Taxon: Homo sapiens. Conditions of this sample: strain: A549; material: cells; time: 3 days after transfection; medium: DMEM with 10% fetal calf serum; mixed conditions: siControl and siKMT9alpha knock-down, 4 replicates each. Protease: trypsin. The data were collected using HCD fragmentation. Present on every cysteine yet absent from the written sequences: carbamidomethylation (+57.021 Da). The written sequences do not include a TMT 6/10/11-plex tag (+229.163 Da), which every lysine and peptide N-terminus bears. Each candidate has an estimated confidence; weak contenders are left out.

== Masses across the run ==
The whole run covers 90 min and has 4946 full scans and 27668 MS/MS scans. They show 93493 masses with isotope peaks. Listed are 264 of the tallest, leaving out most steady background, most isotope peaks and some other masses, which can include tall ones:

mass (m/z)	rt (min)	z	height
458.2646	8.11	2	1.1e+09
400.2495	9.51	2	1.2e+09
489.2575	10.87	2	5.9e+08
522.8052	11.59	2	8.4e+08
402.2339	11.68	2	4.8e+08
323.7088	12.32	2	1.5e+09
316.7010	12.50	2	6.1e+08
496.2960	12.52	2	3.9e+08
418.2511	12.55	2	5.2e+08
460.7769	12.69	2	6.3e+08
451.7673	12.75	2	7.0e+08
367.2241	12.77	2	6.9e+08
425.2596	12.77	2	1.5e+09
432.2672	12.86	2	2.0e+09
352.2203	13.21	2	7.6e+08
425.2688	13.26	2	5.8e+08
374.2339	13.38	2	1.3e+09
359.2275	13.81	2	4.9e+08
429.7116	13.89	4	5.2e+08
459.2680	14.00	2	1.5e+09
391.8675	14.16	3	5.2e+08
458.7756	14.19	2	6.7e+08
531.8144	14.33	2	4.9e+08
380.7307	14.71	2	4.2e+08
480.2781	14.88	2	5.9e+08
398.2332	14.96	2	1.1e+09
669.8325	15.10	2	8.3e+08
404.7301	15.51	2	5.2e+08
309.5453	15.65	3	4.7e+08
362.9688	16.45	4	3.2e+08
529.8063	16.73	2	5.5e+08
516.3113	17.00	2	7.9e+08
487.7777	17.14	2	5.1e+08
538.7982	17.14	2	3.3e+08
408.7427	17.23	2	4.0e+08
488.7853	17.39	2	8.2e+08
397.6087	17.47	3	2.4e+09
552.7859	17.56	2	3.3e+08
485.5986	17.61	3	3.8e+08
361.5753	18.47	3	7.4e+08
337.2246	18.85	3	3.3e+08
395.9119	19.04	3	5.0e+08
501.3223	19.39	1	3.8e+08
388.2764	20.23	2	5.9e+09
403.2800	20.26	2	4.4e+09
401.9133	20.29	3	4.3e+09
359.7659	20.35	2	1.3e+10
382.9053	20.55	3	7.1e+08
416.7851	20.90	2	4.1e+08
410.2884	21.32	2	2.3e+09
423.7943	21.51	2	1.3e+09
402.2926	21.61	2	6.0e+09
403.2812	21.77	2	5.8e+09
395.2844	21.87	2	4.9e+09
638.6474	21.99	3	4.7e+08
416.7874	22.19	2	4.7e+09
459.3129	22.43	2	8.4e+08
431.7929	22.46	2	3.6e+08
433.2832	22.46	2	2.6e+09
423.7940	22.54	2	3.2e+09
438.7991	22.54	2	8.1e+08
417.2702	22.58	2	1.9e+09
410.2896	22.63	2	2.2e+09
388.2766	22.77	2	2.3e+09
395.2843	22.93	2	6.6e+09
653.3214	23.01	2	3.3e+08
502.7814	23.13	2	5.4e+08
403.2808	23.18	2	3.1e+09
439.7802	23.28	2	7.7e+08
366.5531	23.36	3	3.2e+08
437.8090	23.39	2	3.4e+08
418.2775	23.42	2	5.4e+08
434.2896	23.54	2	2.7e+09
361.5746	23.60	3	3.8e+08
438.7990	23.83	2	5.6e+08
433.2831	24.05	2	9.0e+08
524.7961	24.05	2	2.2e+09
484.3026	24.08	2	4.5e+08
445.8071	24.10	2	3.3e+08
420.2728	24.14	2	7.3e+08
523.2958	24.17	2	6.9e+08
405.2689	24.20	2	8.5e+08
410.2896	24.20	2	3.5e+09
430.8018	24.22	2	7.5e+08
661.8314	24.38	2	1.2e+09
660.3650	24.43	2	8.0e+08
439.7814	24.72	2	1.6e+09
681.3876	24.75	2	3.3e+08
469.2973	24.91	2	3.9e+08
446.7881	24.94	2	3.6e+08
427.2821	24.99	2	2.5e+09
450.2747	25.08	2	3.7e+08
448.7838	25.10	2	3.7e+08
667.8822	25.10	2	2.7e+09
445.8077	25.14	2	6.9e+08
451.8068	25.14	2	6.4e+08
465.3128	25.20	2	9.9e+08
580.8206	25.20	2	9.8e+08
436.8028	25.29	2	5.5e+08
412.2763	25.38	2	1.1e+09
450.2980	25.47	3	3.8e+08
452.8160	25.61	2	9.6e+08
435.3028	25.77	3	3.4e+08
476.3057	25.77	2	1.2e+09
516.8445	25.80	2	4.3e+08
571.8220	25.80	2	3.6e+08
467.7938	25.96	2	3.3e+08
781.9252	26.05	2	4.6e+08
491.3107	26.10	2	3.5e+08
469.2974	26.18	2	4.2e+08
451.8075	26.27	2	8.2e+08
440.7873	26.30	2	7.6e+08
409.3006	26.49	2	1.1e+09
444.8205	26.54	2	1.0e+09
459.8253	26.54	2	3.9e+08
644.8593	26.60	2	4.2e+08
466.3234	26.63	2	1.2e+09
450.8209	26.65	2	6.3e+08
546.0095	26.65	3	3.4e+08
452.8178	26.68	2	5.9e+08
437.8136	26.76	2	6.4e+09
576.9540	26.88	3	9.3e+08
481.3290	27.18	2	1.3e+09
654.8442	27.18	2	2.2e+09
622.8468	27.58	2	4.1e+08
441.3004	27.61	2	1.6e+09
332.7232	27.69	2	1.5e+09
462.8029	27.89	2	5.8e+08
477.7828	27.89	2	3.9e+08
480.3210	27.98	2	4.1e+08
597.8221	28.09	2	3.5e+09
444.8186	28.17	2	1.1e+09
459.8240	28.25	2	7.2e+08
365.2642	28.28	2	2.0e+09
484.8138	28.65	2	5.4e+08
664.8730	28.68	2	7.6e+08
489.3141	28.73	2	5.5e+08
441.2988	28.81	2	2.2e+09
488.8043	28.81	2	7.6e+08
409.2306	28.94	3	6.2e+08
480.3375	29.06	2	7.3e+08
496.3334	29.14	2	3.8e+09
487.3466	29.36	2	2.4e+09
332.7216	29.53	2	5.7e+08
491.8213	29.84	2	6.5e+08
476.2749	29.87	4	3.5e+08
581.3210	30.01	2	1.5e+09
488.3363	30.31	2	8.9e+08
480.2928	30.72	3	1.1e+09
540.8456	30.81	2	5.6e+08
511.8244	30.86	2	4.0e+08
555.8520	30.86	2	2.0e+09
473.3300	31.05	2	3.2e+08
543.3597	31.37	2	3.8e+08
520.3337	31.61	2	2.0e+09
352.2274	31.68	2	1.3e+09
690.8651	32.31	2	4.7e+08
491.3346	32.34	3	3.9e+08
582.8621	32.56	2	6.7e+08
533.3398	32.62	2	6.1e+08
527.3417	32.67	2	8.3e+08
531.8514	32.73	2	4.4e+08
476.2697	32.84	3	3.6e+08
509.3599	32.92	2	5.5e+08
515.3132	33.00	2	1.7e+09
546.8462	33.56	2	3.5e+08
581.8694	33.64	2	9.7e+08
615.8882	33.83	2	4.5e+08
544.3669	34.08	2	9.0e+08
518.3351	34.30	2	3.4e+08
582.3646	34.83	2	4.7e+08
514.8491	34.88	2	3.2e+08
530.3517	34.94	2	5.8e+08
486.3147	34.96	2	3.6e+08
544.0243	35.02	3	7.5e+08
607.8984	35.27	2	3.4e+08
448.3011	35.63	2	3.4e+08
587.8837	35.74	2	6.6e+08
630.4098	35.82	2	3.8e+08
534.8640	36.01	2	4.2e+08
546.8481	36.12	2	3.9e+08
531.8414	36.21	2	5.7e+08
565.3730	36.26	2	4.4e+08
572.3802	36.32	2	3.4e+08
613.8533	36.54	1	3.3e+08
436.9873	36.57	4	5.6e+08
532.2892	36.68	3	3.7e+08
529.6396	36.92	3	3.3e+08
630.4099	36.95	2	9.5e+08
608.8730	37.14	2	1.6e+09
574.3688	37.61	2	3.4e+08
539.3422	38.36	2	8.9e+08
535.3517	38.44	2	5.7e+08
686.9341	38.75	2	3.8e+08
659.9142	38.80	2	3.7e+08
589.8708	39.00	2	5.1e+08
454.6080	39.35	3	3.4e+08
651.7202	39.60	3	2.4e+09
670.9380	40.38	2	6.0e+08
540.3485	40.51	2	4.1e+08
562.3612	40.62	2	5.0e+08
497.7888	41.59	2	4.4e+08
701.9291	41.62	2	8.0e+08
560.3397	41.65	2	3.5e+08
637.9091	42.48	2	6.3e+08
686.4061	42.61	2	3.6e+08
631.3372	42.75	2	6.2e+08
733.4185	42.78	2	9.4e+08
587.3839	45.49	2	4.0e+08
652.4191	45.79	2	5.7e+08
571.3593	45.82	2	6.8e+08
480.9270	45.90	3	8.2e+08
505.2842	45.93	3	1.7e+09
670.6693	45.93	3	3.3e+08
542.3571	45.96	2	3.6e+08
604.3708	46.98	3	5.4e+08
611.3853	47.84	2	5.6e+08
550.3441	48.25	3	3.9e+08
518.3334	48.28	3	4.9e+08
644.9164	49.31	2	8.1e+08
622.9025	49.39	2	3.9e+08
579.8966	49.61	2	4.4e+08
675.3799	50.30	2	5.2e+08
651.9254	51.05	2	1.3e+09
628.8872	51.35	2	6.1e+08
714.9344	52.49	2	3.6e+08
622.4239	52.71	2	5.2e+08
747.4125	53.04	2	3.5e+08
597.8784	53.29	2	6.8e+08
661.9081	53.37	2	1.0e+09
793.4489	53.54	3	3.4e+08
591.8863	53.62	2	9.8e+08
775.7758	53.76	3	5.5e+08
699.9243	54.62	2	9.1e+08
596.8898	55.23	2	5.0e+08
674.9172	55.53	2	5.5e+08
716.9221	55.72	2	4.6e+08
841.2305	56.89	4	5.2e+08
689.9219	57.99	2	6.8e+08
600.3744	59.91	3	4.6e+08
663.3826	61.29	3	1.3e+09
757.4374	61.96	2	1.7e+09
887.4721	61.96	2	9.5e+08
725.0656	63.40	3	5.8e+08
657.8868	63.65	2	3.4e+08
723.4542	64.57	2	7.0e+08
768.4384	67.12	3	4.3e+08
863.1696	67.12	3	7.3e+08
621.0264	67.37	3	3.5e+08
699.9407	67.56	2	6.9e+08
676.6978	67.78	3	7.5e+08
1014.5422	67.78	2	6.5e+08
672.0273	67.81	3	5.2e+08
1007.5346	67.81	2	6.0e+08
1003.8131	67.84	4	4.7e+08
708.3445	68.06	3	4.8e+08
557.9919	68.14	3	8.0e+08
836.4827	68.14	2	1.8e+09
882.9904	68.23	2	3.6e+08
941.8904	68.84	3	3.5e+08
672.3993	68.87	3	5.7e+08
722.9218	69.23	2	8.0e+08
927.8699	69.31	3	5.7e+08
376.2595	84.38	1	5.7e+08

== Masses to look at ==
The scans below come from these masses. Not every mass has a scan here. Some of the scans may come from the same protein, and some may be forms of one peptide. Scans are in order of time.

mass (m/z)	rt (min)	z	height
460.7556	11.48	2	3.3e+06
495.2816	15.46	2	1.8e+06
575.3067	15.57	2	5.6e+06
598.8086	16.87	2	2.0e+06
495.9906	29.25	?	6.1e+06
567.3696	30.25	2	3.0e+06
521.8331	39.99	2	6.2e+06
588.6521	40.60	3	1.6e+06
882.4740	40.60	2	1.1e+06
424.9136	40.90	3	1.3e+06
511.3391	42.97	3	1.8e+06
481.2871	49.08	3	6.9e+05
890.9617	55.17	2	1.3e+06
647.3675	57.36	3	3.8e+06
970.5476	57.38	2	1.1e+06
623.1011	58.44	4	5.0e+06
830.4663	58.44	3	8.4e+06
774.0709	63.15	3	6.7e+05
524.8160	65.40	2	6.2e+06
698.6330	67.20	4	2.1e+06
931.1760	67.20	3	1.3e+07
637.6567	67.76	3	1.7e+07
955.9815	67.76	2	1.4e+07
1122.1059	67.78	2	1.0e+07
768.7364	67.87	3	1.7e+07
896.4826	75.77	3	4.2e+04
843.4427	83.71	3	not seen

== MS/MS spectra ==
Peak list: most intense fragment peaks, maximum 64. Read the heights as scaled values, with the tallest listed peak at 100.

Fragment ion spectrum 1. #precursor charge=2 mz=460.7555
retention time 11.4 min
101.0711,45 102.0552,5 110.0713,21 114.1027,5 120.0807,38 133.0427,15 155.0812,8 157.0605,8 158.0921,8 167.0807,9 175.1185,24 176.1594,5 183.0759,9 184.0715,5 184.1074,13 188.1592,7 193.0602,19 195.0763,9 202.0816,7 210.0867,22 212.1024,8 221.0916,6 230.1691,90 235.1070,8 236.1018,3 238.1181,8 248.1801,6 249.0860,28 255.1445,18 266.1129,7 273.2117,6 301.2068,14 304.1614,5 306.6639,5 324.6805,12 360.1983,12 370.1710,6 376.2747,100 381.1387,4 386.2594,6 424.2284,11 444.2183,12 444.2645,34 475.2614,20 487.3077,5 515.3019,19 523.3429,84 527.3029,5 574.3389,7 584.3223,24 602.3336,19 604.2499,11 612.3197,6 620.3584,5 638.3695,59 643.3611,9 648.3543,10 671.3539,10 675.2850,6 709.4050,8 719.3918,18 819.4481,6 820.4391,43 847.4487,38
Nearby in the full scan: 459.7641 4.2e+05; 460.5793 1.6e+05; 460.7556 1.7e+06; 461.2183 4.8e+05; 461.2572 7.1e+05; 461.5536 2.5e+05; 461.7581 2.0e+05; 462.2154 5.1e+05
Shortlist: not identified

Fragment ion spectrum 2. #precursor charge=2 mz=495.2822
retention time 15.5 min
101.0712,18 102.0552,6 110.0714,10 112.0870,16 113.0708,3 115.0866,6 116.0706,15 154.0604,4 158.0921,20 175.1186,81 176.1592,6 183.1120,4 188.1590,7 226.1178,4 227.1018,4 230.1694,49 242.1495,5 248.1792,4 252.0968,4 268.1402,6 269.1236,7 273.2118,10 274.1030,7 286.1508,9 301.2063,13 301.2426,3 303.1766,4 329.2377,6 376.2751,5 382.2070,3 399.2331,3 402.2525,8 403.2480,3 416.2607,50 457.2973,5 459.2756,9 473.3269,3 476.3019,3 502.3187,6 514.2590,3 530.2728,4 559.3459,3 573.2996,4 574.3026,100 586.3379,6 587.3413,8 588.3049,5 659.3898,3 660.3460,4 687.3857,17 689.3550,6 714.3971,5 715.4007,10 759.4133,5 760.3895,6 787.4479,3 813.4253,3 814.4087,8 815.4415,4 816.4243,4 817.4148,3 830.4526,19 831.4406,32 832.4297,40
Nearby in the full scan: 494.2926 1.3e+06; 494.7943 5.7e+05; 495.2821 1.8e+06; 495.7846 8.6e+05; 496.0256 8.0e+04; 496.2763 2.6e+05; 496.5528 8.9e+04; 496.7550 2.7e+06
Shortlist:
1) ATGDLQR, confident
Assignments:
175.1186,y1
303.1766,y2
416.2607,y3
588.3049,y5
689.3550,y6
301.2063,b1
402.2525,b2
459.2756,b3
574.3026,b4
687.3857,b5
815.4415,b6
158.0921,y1-NH3
286.1508,y2-NH3
399.2331,y3-NH3
514.2590,y4-NH3
273.2118,a1
659.3898,a5
787.4479,a6
242.1495,int(LQ)
274.1030,int(TGD)
101.0712,imm(Q)
112.0870,imm(R-NH3)
230.1694,intact tag

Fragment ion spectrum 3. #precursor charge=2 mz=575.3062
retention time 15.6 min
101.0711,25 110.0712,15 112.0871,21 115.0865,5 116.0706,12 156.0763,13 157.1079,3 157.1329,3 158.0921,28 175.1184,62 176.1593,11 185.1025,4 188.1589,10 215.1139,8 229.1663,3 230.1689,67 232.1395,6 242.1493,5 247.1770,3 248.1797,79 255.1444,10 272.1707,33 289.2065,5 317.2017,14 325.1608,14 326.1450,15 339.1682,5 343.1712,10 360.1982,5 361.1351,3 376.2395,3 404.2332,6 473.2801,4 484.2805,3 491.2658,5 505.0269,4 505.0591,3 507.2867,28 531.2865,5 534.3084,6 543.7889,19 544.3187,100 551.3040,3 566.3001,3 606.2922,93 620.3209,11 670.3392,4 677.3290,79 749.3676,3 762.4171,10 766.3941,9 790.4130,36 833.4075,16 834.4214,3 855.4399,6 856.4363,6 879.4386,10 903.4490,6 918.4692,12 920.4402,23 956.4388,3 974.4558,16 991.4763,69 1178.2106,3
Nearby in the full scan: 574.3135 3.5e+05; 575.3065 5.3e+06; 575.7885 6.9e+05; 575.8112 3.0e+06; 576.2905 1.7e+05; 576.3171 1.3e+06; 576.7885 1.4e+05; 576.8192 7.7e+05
Shortlist:
1) SSSDALQGR, confident
Assignments:
175.1184,y1
232.1395,y2
360.1982,y3
473.2801,y4
544.3187,y5
833.4075,y8
317.2017,b1
404.2332,b2
491.2658,b3
606.2922,b4
677.3290,b5
790.4130,b6
918.4692,b7
157.1079,y1-H2O
158.0921,y1-NH3
215.1139,y2-NH3
343.1712,y3-NH3
289.2065,a1
376.2395,a2
762.4171,a6
566.3001,parent-H2O++
242.1493,int(LQ)
361.1351,int(SSDA)
101.0711,imm(Q)
112.0871,imm(R-NH3)
230.1689,intact tag

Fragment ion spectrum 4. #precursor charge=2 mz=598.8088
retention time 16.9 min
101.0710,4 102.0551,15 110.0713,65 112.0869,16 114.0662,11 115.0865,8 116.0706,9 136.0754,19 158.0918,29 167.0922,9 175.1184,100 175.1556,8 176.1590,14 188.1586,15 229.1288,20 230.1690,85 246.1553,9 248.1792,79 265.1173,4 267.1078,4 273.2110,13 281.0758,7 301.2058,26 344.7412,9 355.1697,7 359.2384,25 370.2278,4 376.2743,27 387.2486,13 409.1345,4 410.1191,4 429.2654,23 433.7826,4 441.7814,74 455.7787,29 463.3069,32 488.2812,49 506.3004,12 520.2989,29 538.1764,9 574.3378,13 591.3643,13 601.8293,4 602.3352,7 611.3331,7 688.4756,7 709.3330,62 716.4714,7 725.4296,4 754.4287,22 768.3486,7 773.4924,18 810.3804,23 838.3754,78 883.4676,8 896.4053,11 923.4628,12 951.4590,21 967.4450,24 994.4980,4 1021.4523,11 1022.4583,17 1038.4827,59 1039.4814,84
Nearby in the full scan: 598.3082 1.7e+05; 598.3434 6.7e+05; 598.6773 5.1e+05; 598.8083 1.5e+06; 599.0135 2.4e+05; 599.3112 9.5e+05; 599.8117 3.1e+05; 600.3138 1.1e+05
Shortlist:
1) GGSDYELAR, possible
Assignments:
175.1184,y1
246.1553,y2
359.2384,y3
488.2812,y4
709.3330,b5
838.3754,b6
951.4590,b7
158.0918,y1-NH3
229.1288,y2-NH3
810.3804,a6
923.4628,a7
102.0551,imm(E)
112.0869,imm(R-NH3)
136.0754,imm(Y)
230.1690,intact tag

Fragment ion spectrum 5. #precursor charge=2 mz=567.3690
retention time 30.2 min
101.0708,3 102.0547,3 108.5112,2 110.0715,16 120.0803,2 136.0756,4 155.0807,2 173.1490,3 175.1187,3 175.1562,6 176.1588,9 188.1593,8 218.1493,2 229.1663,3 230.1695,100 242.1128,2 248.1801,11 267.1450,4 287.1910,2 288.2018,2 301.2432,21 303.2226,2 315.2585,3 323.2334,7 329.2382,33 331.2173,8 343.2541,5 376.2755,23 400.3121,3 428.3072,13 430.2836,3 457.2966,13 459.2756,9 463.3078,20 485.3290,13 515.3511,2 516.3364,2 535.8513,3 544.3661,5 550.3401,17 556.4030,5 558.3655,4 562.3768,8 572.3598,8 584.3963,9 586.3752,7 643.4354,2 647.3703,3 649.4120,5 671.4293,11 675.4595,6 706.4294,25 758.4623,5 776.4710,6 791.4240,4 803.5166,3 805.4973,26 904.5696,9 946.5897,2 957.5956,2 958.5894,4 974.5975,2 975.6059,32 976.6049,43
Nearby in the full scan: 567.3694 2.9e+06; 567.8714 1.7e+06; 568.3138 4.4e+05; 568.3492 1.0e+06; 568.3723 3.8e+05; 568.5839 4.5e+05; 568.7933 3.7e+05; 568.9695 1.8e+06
Shortlist:
1) VVGVSSK, confident
Assignments:
376.2755,y1
463.3078,y2
550.3401,y3
649.4120,y4
706.4294,y5
805.4973,y6
329.2382,b1
428.3072,b2
485.3290,b3
584.3963,b4
671.4293,b5
758.4623,b6
301.2432,a1
400.3121,a2
556.4030,a4
643.4354,a5
558.3655,parent-H2O++
230.1695,intact tag

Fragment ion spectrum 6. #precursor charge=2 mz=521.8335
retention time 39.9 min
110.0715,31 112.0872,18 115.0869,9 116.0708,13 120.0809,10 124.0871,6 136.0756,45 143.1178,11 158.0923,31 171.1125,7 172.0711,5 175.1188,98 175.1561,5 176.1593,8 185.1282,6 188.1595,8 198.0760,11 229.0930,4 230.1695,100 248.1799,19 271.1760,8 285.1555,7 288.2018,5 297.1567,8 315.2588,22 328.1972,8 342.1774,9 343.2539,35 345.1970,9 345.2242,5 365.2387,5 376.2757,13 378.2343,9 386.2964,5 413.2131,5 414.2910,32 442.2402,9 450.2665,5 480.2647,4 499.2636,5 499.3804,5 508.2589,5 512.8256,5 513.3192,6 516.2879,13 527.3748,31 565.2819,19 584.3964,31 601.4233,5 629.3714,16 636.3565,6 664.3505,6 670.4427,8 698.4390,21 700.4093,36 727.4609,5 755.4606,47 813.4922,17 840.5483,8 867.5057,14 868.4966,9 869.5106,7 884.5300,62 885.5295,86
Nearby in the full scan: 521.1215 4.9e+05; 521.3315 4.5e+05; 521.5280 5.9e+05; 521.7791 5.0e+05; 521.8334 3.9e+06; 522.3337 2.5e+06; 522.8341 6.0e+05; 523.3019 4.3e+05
Shortlist:
1) LALGNGLR, probable
2) LAIGNGIR, unlikely
The sequence fits with Ile and with Leu.
Assignments for the first candidate:
175.1188,y1
288.2018,y2
345.2242,y3
516.2879,y5
629.3714,y6
700.4093,y7
343.2539,b1
414.2910,b2
527.3748,b3
584.3964,b4
698.4390,b5
755.4606,b6
158.0923,y1-NH3
271.1760,y2-NH3
328.1972,y3-NH3
442.2402,y4-NH3
499.2636,y5-NH3
315.2588,a1
386.2964,a2
499.3804,a3
670.4427,a5
727.4609,a6
512.8256,parent-H2O++
513.3192,parent-NH3++
143.1178,int(LG-CO)
171.1125,int(LG)
172.0711,int(GN)
185.1282,int(AL)
229.0930,int(GNG)
285.1555,int(LGN)
342.1774,int(LGNG)
112.0872,imm(R-NH3)
230.1695,intact tag

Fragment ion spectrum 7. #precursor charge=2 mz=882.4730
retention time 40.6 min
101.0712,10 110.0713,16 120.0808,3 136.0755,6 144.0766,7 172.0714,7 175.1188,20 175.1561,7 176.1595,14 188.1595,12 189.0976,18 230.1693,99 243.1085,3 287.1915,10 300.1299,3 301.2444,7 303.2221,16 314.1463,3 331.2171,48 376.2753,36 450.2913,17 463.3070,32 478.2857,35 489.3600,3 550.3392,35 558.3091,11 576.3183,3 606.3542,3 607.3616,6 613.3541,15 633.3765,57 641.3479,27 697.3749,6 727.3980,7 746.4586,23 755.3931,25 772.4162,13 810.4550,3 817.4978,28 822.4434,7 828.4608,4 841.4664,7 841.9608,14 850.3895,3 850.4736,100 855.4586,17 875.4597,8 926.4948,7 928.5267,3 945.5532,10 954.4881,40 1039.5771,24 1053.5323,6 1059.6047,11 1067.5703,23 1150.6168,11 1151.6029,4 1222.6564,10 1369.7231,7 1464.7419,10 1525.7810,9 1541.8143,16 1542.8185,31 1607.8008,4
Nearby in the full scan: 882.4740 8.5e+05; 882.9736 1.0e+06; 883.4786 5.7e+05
Shortlist:
1) TFYNQAIM(ox)SSK, confident
Assignments:
376.2753,y1
463.3070,y2
550.3392,y3
697.3749,y4
810.4550,y5
331.2171,b1
478.2857,b2
641.3479,b3
755.3931,b4
954.4881,b6
1067.5703,b7
633.3765,y4-CH4SO
746.4586,y5-CH4SO
817.4978,y6-CH4SO
945.5532,y7-CH4SO
1059.6047,y8-CH4SO
1222.6564,y9-CH4SO
1369.7231,y10-CH4SO
303.2221,a1
450.2913,a2
613.3541,a3
727.3980,a4
926.4948,a6
1039.5771,a7
850.4736,parent-CH4SO++
314.1463,int(NQA)
101.0712,imm(Q)
120.0808,imm(F)
136.0755,imm(Y)
230.1693,intact tag

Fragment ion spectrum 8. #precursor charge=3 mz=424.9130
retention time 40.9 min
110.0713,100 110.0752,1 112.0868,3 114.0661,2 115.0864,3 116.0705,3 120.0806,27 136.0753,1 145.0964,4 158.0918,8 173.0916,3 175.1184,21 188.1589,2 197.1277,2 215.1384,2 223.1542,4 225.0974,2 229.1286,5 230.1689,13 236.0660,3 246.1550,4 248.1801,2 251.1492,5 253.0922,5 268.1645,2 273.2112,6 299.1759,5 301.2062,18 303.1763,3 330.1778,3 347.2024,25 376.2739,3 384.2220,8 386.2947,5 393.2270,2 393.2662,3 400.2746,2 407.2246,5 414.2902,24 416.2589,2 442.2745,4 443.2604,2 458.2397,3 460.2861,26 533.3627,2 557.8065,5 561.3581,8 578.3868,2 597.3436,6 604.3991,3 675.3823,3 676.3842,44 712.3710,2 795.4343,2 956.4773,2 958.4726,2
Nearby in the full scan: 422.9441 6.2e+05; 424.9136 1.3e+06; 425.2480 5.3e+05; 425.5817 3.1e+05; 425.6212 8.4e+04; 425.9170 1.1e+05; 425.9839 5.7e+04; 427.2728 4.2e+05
Shortlist:
1) ALFDHLTAR, confident
Assignments:
175.1184,y1
246.1550,y2
347.2024,y3
460.2861,y4
597.3436,y5
299.1759,y5++
712.3710,y6
301.2062,b1
414.2902,b2
561.3581,b3
676.3842,b4
407.2246,b5++
158.0918,y1-NH3
229.1286,y2-NH3
330.1778,y3-NH3
442.2745,y4-H2O
443.2604,y4-NH3
795.4343,b5-H2O
273.2112,a1
386.2947,a2
533.3627,a3
145.0964,int(TA-CO)
173.0916,int(TA)
197.1277,int(LT-H2O)
215.1384,int(LT)
223.1542,int(HL-CO)
225.0974,int(DH-CO)
251.1492,int(HL)
253.0922,int(DH)
110.0713,imm(H)
112.0868,imm(R-NH3)
120.0806,imm(F)
230.1689,intact tag

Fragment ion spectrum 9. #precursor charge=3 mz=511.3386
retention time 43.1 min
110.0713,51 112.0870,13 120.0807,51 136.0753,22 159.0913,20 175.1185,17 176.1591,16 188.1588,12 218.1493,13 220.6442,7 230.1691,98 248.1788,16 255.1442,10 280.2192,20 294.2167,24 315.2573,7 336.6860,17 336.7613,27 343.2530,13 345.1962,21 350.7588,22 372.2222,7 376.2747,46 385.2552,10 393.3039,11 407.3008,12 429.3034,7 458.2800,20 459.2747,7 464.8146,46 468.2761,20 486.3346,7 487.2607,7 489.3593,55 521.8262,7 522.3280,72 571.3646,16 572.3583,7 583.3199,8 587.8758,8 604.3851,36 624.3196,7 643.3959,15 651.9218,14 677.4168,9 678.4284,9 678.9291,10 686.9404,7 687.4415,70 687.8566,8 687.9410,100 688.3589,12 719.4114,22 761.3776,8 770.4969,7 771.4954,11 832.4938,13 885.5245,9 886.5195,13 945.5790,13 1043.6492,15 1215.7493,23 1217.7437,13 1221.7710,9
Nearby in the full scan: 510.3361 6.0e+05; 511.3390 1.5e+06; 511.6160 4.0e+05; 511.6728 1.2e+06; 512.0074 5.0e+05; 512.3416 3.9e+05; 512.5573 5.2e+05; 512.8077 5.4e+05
Shortlist:
1) KLLDDIK, probable
Assignments:
376.2747,y1
489.3593,y2
604.3851,y3
719.4114,y4
832.4938,y5
945.5790,y6
294.2167,b1++
350.7588,b2++
407.3008,b3++
464.8146,b4++
1043.6492,b5
522.3280,b5++
230.1691,intact tag

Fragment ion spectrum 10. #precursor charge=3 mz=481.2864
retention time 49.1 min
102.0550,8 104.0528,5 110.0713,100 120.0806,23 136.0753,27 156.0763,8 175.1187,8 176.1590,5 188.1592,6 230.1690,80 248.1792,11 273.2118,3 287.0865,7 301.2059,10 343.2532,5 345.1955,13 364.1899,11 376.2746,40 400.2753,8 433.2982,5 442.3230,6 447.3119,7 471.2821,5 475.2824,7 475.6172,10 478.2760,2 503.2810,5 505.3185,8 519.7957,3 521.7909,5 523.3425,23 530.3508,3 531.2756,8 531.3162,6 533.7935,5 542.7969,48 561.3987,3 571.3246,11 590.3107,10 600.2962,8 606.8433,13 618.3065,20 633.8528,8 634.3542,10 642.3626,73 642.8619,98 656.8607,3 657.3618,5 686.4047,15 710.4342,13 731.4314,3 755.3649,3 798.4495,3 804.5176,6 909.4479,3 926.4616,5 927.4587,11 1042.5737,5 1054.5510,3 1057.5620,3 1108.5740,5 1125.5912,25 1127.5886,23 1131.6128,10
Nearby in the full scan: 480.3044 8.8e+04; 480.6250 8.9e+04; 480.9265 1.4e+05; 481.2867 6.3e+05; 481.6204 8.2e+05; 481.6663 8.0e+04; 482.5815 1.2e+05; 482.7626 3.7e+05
Shortlist:
1) AVMISAIEK plus a sodium ion in place of a proton (+21.982 Da), site not determined, possible
Assignments:
376.2746,y1
798.4495,y5
1042.5737,y7
521.7909,y7++
571.3246,y8++
301.2059,b1
400.2753,b2
531.3162,b3
731.4314,b5
273.2118,a1
475.2824,parent-H2O+++
104.0528,imm(M)
230.1690,intact tag
475.6172,parent-H2O+++ isotope

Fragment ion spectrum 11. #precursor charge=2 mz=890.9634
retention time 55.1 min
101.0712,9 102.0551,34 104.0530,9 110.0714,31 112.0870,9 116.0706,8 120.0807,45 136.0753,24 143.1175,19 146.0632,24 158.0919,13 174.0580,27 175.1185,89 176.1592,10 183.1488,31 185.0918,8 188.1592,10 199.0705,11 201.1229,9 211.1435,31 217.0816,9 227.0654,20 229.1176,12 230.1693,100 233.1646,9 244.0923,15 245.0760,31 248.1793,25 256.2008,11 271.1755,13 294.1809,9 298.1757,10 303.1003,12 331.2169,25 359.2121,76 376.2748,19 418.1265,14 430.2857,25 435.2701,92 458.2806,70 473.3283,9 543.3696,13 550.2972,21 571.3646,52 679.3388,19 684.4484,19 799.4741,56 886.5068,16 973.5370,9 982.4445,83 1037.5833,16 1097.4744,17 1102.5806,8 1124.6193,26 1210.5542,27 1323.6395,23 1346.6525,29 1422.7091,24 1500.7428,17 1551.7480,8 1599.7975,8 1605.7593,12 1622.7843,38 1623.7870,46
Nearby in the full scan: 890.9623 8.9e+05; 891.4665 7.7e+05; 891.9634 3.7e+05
Shortlist:
1) EVILDSSEEDFIR, confident
Assignments:
175.1185,y1
435.2701,y3
550.2972,y4
679.3388,y5
982.4445,y8
1097.4744,y9
1210.5542,y10
1323.6395,y11
1422.7091,y12
359.2121,b1
458.2806,b2
571.3646,b3
684.4484,b4
799.4741,b5
886.5068,b6
973.5370,b7
1102.5806,b8
1346.6525,b10
158.0919,y1-NH3
271.1755,y2-NH3
331.2169,a1
430.2857,a2
543.3696,a3
199.0705,int(SE-H2O)
201.1229,int(LD-CO)
217.0816,int(SE)
227.0654,int(ED-H2O)
229.1176,int(LD)
245.0760,int(ED)
102.0551,imm(E)
112.0870,imm(R-NH3)
120.0807,imm(F)
230.1693,intact tag

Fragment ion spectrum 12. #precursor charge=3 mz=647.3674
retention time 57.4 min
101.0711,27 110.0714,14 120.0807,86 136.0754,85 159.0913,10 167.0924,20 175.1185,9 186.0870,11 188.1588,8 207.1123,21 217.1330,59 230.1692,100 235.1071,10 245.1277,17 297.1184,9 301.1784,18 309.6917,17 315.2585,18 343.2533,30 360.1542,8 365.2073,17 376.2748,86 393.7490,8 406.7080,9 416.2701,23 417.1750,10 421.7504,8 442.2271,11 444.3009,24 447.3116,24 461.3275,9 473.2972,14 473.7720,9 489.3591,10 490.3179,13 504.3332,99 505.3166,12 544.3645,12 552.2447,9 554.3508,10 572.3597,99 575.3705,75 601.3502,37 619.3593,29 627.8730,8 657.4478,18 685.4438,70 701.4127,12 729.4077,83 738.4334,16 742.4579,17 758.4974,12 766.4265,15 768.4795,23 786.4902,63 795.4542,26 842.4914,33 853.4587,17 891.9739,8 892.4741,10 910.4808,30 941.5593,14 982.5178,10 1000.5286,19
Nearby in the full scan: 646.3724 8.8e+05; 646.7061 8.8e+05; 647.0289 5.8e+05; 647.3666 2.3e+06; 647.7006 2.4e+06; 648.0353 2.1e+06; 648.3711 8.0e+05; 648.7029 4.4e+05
Shortlist:
1) ITQLTPFN(deam)GYAGAK, confident
Assignments:
376.2748,y1
447.3116,y2
504.3332,y3
575.3705,y4
738.4334,y5
795.4542,y6
910.4808,y7
343.2533,b1
444.3009,b2
572.3597,b3
685.4438,b4
786.4902,b5
554.3508,b3-H2O
768.4795,b5-H2O
315.2585,a1
544.3645,a3
657.4478,a4
758.4974,a5
207.1123,int(YA-CO)
217.1330,int(PF-CO)
235.1071,int(YA)
245.1277,int(PF)
360.1542,int(PFN(deam))
417.1750,int(PFN(deam)G)
101.0711,imm(Q)
120.0807,imm(F)
136.0754,imm(Y)
230.1692,intact tag

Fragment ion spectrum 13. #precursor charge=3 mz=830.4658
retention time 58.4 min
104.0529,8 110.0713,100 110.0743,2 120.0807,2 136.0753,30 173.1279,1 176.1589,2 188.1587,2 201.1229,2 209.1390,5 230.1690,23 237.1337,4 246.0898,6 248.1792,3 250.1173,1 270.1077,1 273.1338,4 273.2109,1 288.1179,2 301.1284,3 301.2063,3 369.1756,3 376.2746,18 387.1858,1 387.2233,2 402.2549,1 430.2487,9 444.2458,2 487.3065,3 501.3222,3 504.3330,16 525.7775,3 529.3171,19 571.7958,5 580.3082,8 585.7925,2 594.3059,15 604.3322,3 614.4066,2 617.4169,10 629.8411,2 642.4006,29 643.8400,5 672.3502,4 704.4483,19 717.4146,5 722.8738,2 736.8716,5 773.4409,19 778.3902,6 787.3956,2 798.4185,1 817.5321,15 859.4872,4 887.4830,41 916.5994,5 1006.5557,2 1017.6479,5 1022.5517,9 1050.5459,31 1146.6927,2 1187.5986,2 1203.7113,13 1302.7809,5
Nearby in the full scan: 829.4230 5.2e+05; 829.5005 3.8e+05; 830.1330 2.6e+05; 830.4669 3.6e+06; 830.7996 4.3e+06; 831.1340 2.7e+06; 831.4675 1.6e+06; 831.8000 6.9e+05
Shortlist:
1) AEVIMNYHVGETVLSLQK, confident
Assignments:
376.2746,y1
504.3330,y2
617.4169,y3
704.4483,y4
817.5321,y5
916.5994,y6
1017.6479,y7
1146.6927,y8
1203.7113,y9
1302.7809,y10
301.2063,b1
430.2487,b2
529.3171,b3
642.4006,b4
773.4409,b5
887.4830,b6
1050.5459,b7
1187.5986,b8
594.3059,b8++
643.8400,b9++
672.3502,b10++
736.8716,b11++
787.3956,b12++
487.3065,y2-NH3
585.7925,b8-NH3++
778.3902,b12-H2O++
273.2109,a1
402.2549,a2
501.3222,a3
614.4066,a4
859.4872,a6
1022.5517,a7
173.1279,int(TV-CO)
201.1229,int(TV)
209.1390,int(HV-CO)
237.1337,int(HV)
246.0898,int(MN)
270.1077,int(GET-H2O)
273.1338,int(YH-CO)
288.1179,int(GET)
301.1284,int(YH)
387.1858,int(VGET)
104.0529,imm(M)
110.0713,imm(H)
136.0753,imm(Y)
230.1690,intact tag

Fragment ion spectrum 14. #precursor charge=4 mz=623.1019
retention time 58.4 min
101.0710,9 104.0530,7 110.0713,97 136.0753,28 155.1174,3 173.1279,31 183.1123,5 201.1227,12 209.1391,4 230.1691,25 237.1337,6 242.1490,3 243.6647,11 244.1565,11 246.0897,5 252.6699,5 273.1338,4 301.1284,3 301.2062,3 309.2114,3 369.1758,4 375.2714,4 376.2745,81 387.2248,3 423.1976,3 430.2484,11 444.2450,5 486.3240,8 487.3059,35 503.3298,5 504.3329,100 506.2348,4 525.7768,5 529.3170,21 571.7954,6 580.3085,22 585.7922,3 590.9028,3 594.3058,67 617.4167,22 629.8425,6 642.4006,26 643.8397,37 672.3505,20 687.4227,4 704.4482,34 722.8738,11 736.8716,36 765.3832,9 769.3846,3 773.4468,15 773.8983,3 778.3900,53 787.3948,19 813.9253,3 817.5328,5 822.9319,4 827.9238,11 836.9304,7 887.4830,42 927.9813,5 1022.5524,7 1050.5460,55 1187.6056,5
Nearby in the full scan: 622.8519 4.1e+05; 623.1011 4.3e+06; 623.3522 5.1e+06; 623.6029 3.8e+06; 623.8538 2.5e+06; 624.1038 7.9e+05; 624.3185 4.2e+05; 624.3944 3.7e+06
Same neutral mass as scan 13, at another charge and at about the same time. The peaks in common include scan 13's b10++, b11++, b12++, y1, y2, y3, y4 and y5.
Shortlist:
1) AEVIMNYHVGETVLSLQK, confident
Assignments:
376.2745,y1
504.3329,y2
252.6699,y2++
617.4167,y3
309.2114,y3++
704.4482,y4
817.5328,y5
301.2062,b1
430.2484,b2
529.3170,b3
642.4006,b4
773.4468,b5
887.4830,b6
1050.5460,b7
1187.6056,b8
594.3058,b8++
643.8397,b9++
672.3505,b10++
736.8716,b11++
787.3948,b12++
836.9304,b13++
486.3240,y2-H2O
487.3059,y2-NH3
244.1565,y2-NH3++
687.4227,y4-NH3
585.7922,b8-NH3++
778.3900,b12-H2O++
827.9238,b13-H2O++
927.9813,b15-H2O++
1022.5524,a7
173.1279,int(TV-CO)
183.1123,int(TV-H2O)
201.1227,int(TV)
209.1391,int(HV-CO)
237.1337,int(HV)
242.1490,int(LQ)
246.0897,int(MN)
273.1338,int(YH-CO)
301.1284,int(YH)
423.1976,int(HVGE)
101.0710,imm(Q)
104.0530,imm(M)
110.0713,imm(H)
136.0753,imm(Y)
230.1691,intact tag

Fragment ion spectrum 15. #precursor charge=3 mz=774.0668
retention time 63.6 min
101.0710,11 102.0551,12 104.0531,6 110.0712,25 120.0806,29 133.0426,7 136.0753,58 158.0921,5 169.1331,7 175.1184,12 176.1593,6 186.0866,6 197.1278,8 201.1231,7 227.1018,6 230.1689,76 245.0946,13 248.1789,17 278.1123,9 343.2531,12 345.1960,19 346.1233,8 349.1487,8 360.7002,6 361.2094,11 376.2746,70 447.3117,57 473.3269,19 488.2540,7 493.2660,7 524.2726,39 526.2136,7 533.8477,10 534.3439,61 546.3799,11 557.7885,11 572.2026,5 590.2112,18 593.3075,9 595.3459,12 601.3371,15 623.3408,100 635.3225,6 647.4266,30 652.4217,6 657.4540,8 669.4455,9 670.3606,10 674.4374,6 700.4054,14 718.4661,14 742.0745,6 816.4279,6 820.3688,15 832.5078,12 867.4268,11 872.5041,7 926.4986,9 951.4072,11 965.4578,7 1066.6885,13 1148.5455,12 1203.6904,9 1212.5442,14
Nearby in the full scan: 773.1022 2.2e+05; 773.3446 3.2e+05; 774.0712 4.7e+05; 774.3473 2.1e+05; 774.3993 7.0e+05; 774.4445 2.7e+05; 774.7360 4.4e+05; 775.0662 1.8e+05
Shortlist:
1) MYVPM(ox)TEDIYNAISAK, probable
Assignments:
376.2746,y1
447.3117,y2
534.3439,y3
647.4266,y4
718.4661,y5
832.5078,y6
361.2094,b1
524.2726,b2
623.3408,b3
867.4268,b5
1212.5442,b8
1148.5455,b8-CH4SO
595.3459,a3
158.0921,int(NA-CO)
169.1331,int(VP-CO)
186.0866,int(NA)
197.1278,int(VP)
201.1231,int(IS)
245.0946,int(PM(ox))
278.1123,int(YN)
346.1233,int(TED)
349.1487,int(YNA)
590.2112,int(PM(ox)TED)
102.0551,imm(E)
104.0531,imm(M)
136.0753,imm(Y)
230.1689,intact tag

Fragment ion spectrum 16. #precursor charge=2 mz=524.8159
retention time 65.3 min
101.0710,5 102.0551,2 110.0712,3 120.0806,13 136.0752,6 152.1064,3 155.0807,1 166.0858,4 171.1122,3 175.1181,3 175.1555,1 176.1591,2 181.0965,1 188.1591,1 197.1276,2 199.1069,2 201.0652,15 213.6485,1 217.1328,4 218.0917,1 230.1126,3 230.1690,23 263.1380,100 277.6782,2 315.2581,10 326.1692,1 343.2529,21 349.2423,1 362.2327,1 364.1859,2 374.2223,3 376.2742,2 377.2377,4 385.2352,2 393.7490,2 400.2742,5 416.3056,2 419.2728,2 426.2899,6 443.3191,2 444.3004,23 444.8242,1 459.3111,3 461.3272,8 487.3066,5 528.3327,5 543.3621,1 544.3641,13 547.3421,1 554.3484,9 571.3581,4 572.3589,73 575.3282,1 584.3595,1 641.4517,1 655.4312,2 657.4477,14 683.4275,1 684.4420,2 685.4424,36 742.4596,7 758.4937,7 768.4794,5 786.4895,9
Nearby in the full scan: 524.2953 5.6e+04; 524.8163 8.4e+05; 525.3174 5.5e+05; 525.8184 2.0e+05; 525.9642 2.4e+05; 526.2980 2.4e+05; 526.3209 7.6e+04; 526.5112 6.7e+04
Relative to scan 12, this peptide measures about 891.46 Da lighter. Recurring here: scan 12's b1, b2, b3, b4 and b5.
Shortlist:
1) ITQLTPF, confident
Assignments:
166.0858,y1
263.1380,y2
364.1859,y3
343.2529,b1
444.3004,b2
572.3589,b3
685.4424,b4
786.4895,b5
426.2899,b2-H2O
554.3484,b3-H2O
768.4794,b5-H2O
315.2581,a1
416.3056,a2
544.3641,a3
657.4477,a4
758.4937,a5
171.1122,int(TP-CO)
181.0965,int(TP-H2O)
199.1069,int(TP)
230.1126,int(TQ)
101.0710,imm(Q)
120.0806,imm(F)
230.1690,intact tag

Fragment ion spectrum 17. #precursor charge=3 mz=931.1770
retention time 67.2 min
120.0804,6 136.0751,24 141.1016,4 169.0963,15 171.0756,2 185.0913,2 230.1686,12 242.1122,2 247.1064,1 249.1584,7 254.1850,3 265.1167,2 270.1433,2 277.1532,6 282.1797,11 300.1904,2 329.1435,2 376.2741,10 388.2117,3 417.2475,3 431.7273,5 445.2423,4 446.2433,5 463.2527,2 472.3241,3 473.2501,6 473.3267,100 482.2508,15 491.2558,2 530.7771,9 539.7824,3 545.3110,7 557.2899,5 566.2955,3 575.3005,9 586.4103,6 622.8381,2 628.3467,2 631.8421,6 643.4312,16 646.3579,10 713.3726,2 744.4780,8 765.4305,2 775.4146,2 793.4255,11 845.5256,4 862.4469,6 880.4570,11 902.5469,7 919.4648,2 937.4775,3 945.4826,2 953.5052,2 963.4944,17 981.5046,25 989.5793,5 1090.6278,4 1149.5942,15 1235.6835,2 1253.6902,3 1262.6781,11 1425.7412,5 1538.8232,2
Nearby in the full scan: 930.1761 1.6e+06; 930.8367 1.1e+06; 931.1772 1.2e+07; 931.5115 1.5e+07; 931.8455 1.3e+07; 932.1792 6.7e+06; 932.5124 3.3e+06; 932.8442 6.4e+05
Shortlist:
1) SEVTFSTPALYIYTSGTTGLPK, confident
Assignments:
376.2741,y1
473.3267,y2
586.4103,y3
643.4312,y4
744.4780,y5
845.5256,y6
902.5469,y7
989.5793,y8
1090.6278,y9
1253.6902,y10
446.2433,b2
545.3110,b3
646.3579,b4
793.4255,b5
880.4570,b6
981.5046,b7
1149.5942,b9
1262.6781,b10
1425.7412,b11
1538.8232,b12
1235.6835,y10-H2O
628.3467,b4-H2O
775.4146,b5-H2O
862.4469,b6-H2O
963.4944,b7-H2O
765.4305,a5
953.5052,a7
141.1016,int(PA-CO)
169.0963,int(PA)
247.1064,int(YT-H2O)
249.1584,int(LY-CO)
265.1167,int(YT)
270.1433,int(TPA)
277.1532,int(LY)
282.1797,int(PAL)
445.2423,int(PALY)
120.0804,imm(F)
136.0751,imm(Y)
230.1686,intact tag

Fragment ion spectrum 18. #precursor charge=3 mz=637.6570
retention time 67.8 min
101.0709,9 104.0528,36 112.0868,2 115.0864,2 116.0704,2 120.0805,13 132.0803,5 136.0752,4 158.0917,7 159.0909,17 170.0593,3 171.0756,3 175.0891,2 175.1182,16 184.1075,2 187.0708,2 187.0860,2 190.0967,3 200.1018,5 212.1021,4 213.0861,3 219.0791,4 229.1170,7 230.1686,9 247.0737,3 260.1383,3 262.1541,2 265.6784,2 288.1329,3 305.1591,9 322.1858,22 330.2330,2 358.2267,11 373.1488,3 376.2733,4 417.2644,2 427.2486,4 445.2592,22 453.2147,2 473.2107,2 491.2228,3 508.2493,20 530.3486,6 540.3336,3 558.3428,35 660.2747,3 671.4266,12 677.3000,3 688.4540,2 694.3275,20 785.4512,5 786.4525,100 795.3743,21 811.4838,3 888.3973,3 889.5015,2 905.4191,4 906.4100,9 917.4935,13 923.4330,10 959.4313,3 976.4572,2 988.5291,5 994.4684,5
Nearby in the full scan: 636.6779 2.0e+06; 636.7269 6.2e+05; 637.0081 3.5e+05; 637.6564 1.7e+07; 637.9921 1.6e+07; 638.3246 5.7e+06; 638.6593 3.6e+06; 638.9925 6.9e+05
Shortlist:
1) QSLLDMAQTWGEFR, confident
Assignments:
175.1182,y1
322.1858,y2
508.2493,y4
694.3275,y5
795.3743,y6
923.4330,y7
994.4684,y8
358.2267,b1
445.2592,b2
558.3428,b3
671.4266,b4
786.4525,b5
917.4935,b6
988.5291,b7
158.0917,y1-NH3
305.1591,y2-NH3
491.2228,y4-NH3
677.3000,y5-NH3
905.4191,y7-H2O
906.4100,y7-NH3
453.2147,y7-H2O++
976.4572,y8-H2O
427.2486,b2-H2O
540.3336,b3-H2O
330.2330,a1
417.2644,a2
530.3486,a3
889.5015,a6
187.0708,int(GE)
200.1018,int(AQ)
219.0791,int(DM-CO)
229.1170,int(LD)
247.0737,int(DM)
260.1383,int(TW-CO)
288.1329,int(TW)
373.1488,int(WGE)
473.2107,int(QTWG)
101.0709,imm(Q)
104.0528,imm(M)
112.0868,imm(R-NH3)
120.0805,imm(F)
159.0909,imm(W)
230.1686,intact tag

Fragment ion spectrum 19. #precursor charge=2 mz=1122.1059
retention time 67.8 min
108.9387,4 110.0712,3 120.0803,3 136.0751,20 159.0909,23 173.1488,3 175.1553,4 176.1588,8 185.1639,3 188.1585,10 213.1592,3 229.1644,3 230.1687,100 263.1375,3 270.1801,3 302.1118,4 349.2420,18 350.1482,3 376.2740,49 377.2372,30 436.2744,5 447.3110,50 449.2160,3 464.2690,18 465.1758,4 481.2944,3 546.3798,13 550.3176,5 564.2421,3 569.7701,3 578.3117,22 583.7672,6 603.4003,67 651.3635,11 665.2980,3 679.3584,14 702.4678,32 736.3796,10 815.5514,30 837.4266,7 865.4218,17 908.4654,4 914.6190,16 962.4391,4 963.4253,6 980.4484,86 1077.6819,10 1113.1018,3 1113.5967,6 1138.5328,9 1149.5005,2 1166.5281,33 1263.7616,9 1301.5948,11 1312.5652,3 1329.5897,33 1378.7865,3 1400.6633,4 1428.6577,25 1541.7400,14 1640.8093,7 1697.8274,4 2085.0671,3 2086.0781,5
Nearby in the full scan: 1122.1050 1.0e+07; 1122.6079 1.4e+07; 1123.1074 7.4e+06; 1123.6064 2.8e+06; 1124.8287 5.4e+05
Shortlist:
1) FSNTGEDWYVLVGVAK, confident
Assignments:
376.2740,y1
447.3110,y2
546.3798,y3
603.4003,y4
702.4678,y5
815.5514,y6
914.6190,y7
1077.6819,y8
1263.7616,y9
1378.7865,y10
377.2372,b1
464.2690,b2
578.3117,b3
679.3584,b4
736.3796,b5
865.4218,b6
980.4484,b7
1166.5281,b8
1329.5897,b9
1428.6577,b10
1541.7400,b11
1640.8093,b12
1697.8274,b13
962.4391,b7-H2O
963.4253,b7-NH3
1149.5005,b8-NH3
1312.5652,b9-NH3
349.2420,a1
436.2744,a2
550.3176,a3
651.3635,a4
837.4266,a6
1138.5328,a8
1301.5948,a9
1400.6633,a10
1113.1018,parent-H2O++
1113.5967,parent-NH3++
185.1639,int(VL-CO)
213.1592,int(VL)
263.1375,int(YV)
270.1801,int(LVG)
302.1118,int(DW)
350.1482,int(WY)
449.2160,int(WYV)
465.1758,int(DWY)
564.2421,int(DWYV)
120.0803,imm(F)
136.0751,imm(Y)
159.0909,imm(W)
230.1687,intact tag

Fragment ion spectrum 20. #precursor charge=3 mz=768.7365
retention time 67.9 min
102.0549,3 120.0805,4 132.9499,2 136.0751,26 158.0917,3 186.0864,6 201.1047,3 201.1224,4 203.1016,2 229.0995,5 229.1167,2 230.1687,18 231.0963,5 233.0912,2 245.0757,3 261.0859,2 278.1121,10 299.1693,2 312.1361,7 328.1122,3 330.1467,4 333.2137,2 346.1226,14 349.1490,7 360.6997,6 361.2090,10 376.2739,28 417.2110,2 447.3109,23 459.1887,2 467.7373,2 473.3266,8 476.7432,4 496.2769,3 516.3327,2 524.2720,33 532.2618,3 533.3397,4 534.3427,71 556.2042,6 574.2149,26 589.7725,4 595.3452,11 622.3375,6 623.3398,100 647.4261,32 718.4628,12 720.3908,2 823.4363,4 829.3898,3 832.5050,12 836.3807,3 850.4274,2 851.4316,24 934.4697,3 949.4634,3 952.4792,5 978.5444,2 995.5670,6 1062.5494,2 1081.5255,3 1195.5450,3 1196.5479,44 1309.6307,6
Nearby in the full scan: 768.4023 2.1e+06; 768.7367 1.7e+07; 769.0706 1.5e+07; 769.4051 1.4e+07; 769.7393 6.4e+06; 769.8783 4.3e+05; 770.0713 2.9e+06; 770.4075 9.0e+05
Relative to scan 15, the neutral mass is about 15.99 Da lighter. The peaks in common include scan 15's b2, b3, y1, y2, y3, y4, y5 and y6. Shifted by that mass: scan 15's b5 to 851.4316, b8 to 1196.5479.
Shortlist:
1) MYVPMTEDIYNAISAK, confident
Assignments:
376.2739,y1
447.3109,y2
534.3427,y3
647.4261,y4
718.4628,y5
832.5050,y6
995.5670,y7
361.2090,b1
524.2720,b2
623.3398,b3
720.3908,b4
851.4316,b5
952.4792,b6
1081.5255,b7
1196.5479,b8
1309.6307,b9
516.3327,y3-H2O
978.5444,y7-NH3
934.4697,b6-H2O
333.2137,a1
496.2769,a2
595.3452,a3
823.4363,a5
158.0917,int(NA-CO)
186.0864,int(NA)
201.1047,int(PM-CO)
201.1224,int(IS)
203.1016,int(TE-CO)
229.0995,int(PM)
229.1167,int(DI)
231.0963,int(TE)
245.0757,int(ED)
278.1121,int(YN)
299.1693,int(NAI)
312.1361,int(PMT-H2O)
328.1122,int(TED-H2O)
330.1467,int(PMT)
346.1226,int(TED)
349.1490,int(YNA)
459.1887,int(PMTE)
574.2149,int(PMTED)
102.0549,imm(E)
136.0751,imm(Y)
230.1687,intact tag

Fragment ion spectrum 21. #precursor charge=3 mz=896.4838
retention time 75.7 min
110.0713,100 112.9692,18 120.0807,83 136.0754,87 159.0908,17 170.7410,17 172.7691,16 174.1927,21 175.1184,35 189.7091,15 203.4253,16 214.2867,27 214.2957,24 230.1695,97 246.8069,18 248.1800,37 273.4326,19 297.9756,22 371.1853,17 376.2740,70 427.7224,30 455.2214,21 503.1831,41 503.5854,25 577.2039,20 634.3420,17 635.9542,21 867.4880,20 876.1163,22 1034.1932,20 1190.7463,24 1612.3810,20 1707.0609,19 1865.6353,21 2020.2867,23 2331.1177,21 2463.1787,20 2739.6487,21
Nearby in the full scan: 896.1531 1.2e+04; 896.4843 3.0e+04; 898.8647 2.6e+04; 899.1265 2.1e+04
Shortlist: unassigned

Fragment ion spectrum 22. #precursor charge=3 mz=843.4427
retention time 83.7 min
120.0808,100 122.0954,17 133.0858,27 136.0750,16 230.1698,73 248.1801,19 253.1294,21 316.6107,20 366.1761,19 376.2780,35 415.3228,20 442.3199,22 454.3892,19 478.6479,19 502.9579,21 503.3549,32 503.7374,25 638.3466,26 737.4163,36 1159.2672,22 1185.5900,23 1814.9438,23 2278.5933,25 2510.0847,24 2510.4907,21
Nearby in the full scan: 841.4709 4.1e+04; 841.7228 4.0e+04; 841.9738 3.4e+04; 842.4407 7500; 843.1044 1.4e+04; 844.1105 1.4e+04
Shortlist: none found

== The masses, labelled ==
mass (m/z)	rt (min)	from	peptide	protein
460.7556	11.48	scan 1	not assigned	-
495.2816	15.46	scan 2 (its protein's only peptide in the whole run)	ATGDLQR	EVPL (rests on one peptide)
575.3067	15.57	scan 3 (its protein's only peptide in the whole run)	SSSDALQGR	SERINC5 (rests on one peptide)
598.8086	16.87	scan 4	GGSDYELAR (only a guess)	PIKFYVE, if the peptide is right
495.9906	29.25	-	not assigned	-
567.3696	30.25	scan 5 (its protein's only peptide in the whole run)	VVGVSSK	ARHGAP10 (rests on one peptide)
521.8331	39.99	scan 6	LALGNGLR	SLC27A2 (or a close relative)
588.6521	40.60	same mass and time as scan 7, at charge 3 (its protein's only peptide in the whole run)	TFYNQAIM(ox)SSK	MCCC2 (rests on one peptide)
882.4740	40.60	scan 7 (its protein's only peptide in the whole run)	TFYNQAIM(ox)SSK	MCCC2 (rests on one peptide)
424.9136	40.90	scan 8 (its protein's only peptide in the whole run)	ALFDHLTAR	GDPD1 (rests on one peptide)
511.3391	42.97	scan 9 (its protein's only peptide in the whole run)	KLLDDIK	STXBP3 (rests on one peptide)
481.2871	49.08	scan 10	AVMISAIEK with a sodium ion in place of a proton (+21.982 Da); the site is not settled (only a guess)	SF3B3, if the peptide is right
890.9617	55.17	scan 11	EVILDSSEEDFIR	PIKFYVE
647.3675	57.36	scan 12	ITQLTPFN(deam)GYAGAK	SLC27A2
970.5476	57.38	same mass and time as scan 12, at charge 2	ITQLTPFN(deam)GYAGAK	SLC27A2
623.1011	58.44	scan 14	AEVIMNYHVGETVLSLQK	SF3B3
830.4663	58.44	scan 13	AEVIMNYHVGETVLSLQK	SF3B3
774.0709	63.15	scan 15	MYVPM(ox)TEDIYNAISAK	SLC27A2
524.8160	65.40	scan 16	ITQLTPF	SLC27A2
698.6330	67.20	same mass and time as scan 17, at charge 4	SEVTFSTPALYIYTSGTTGLPK	SLC27A2
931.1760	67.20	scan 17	SEVTFSTPALYIYTSGTTGLPK	SLC27A2
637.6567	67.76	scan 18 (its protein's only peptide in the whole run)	QSLLDMAQTWGEFR	BCAT2 (rests on one peptide)
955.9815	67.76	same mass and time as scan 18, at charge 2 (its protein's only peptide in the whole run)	QSLLDMAQTWGEFR	BCAT2 (rests on one peptide)
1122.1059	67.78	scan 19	FSNTGEDWYVLVGVAK	SF3B3
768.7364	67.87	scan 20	MYVPMTEDIYNAISAK	SLC27A2
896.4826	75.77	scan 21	not assigned	-
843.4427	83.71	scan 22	not assigned	-

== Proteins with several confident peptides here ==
- Scans 6, 12, 15, 16, 17 and 20: 5 peptides of Long-chain fatty acid transport protein 2 (SLC27A2, O14975). These scans cover residues 212-233, 335-342, 429-442 and 601-616 of its 620 residues. 1 of the peptides could also come from a close relative.
- Scans 13, 14 and 19: 2 peptides of Splicing factor 3B subunit 3 (SF3B3, Q15393). These scans cover residues 896-911 and 1089-1106 of its 1217 residues. Scan 10 may belong here too.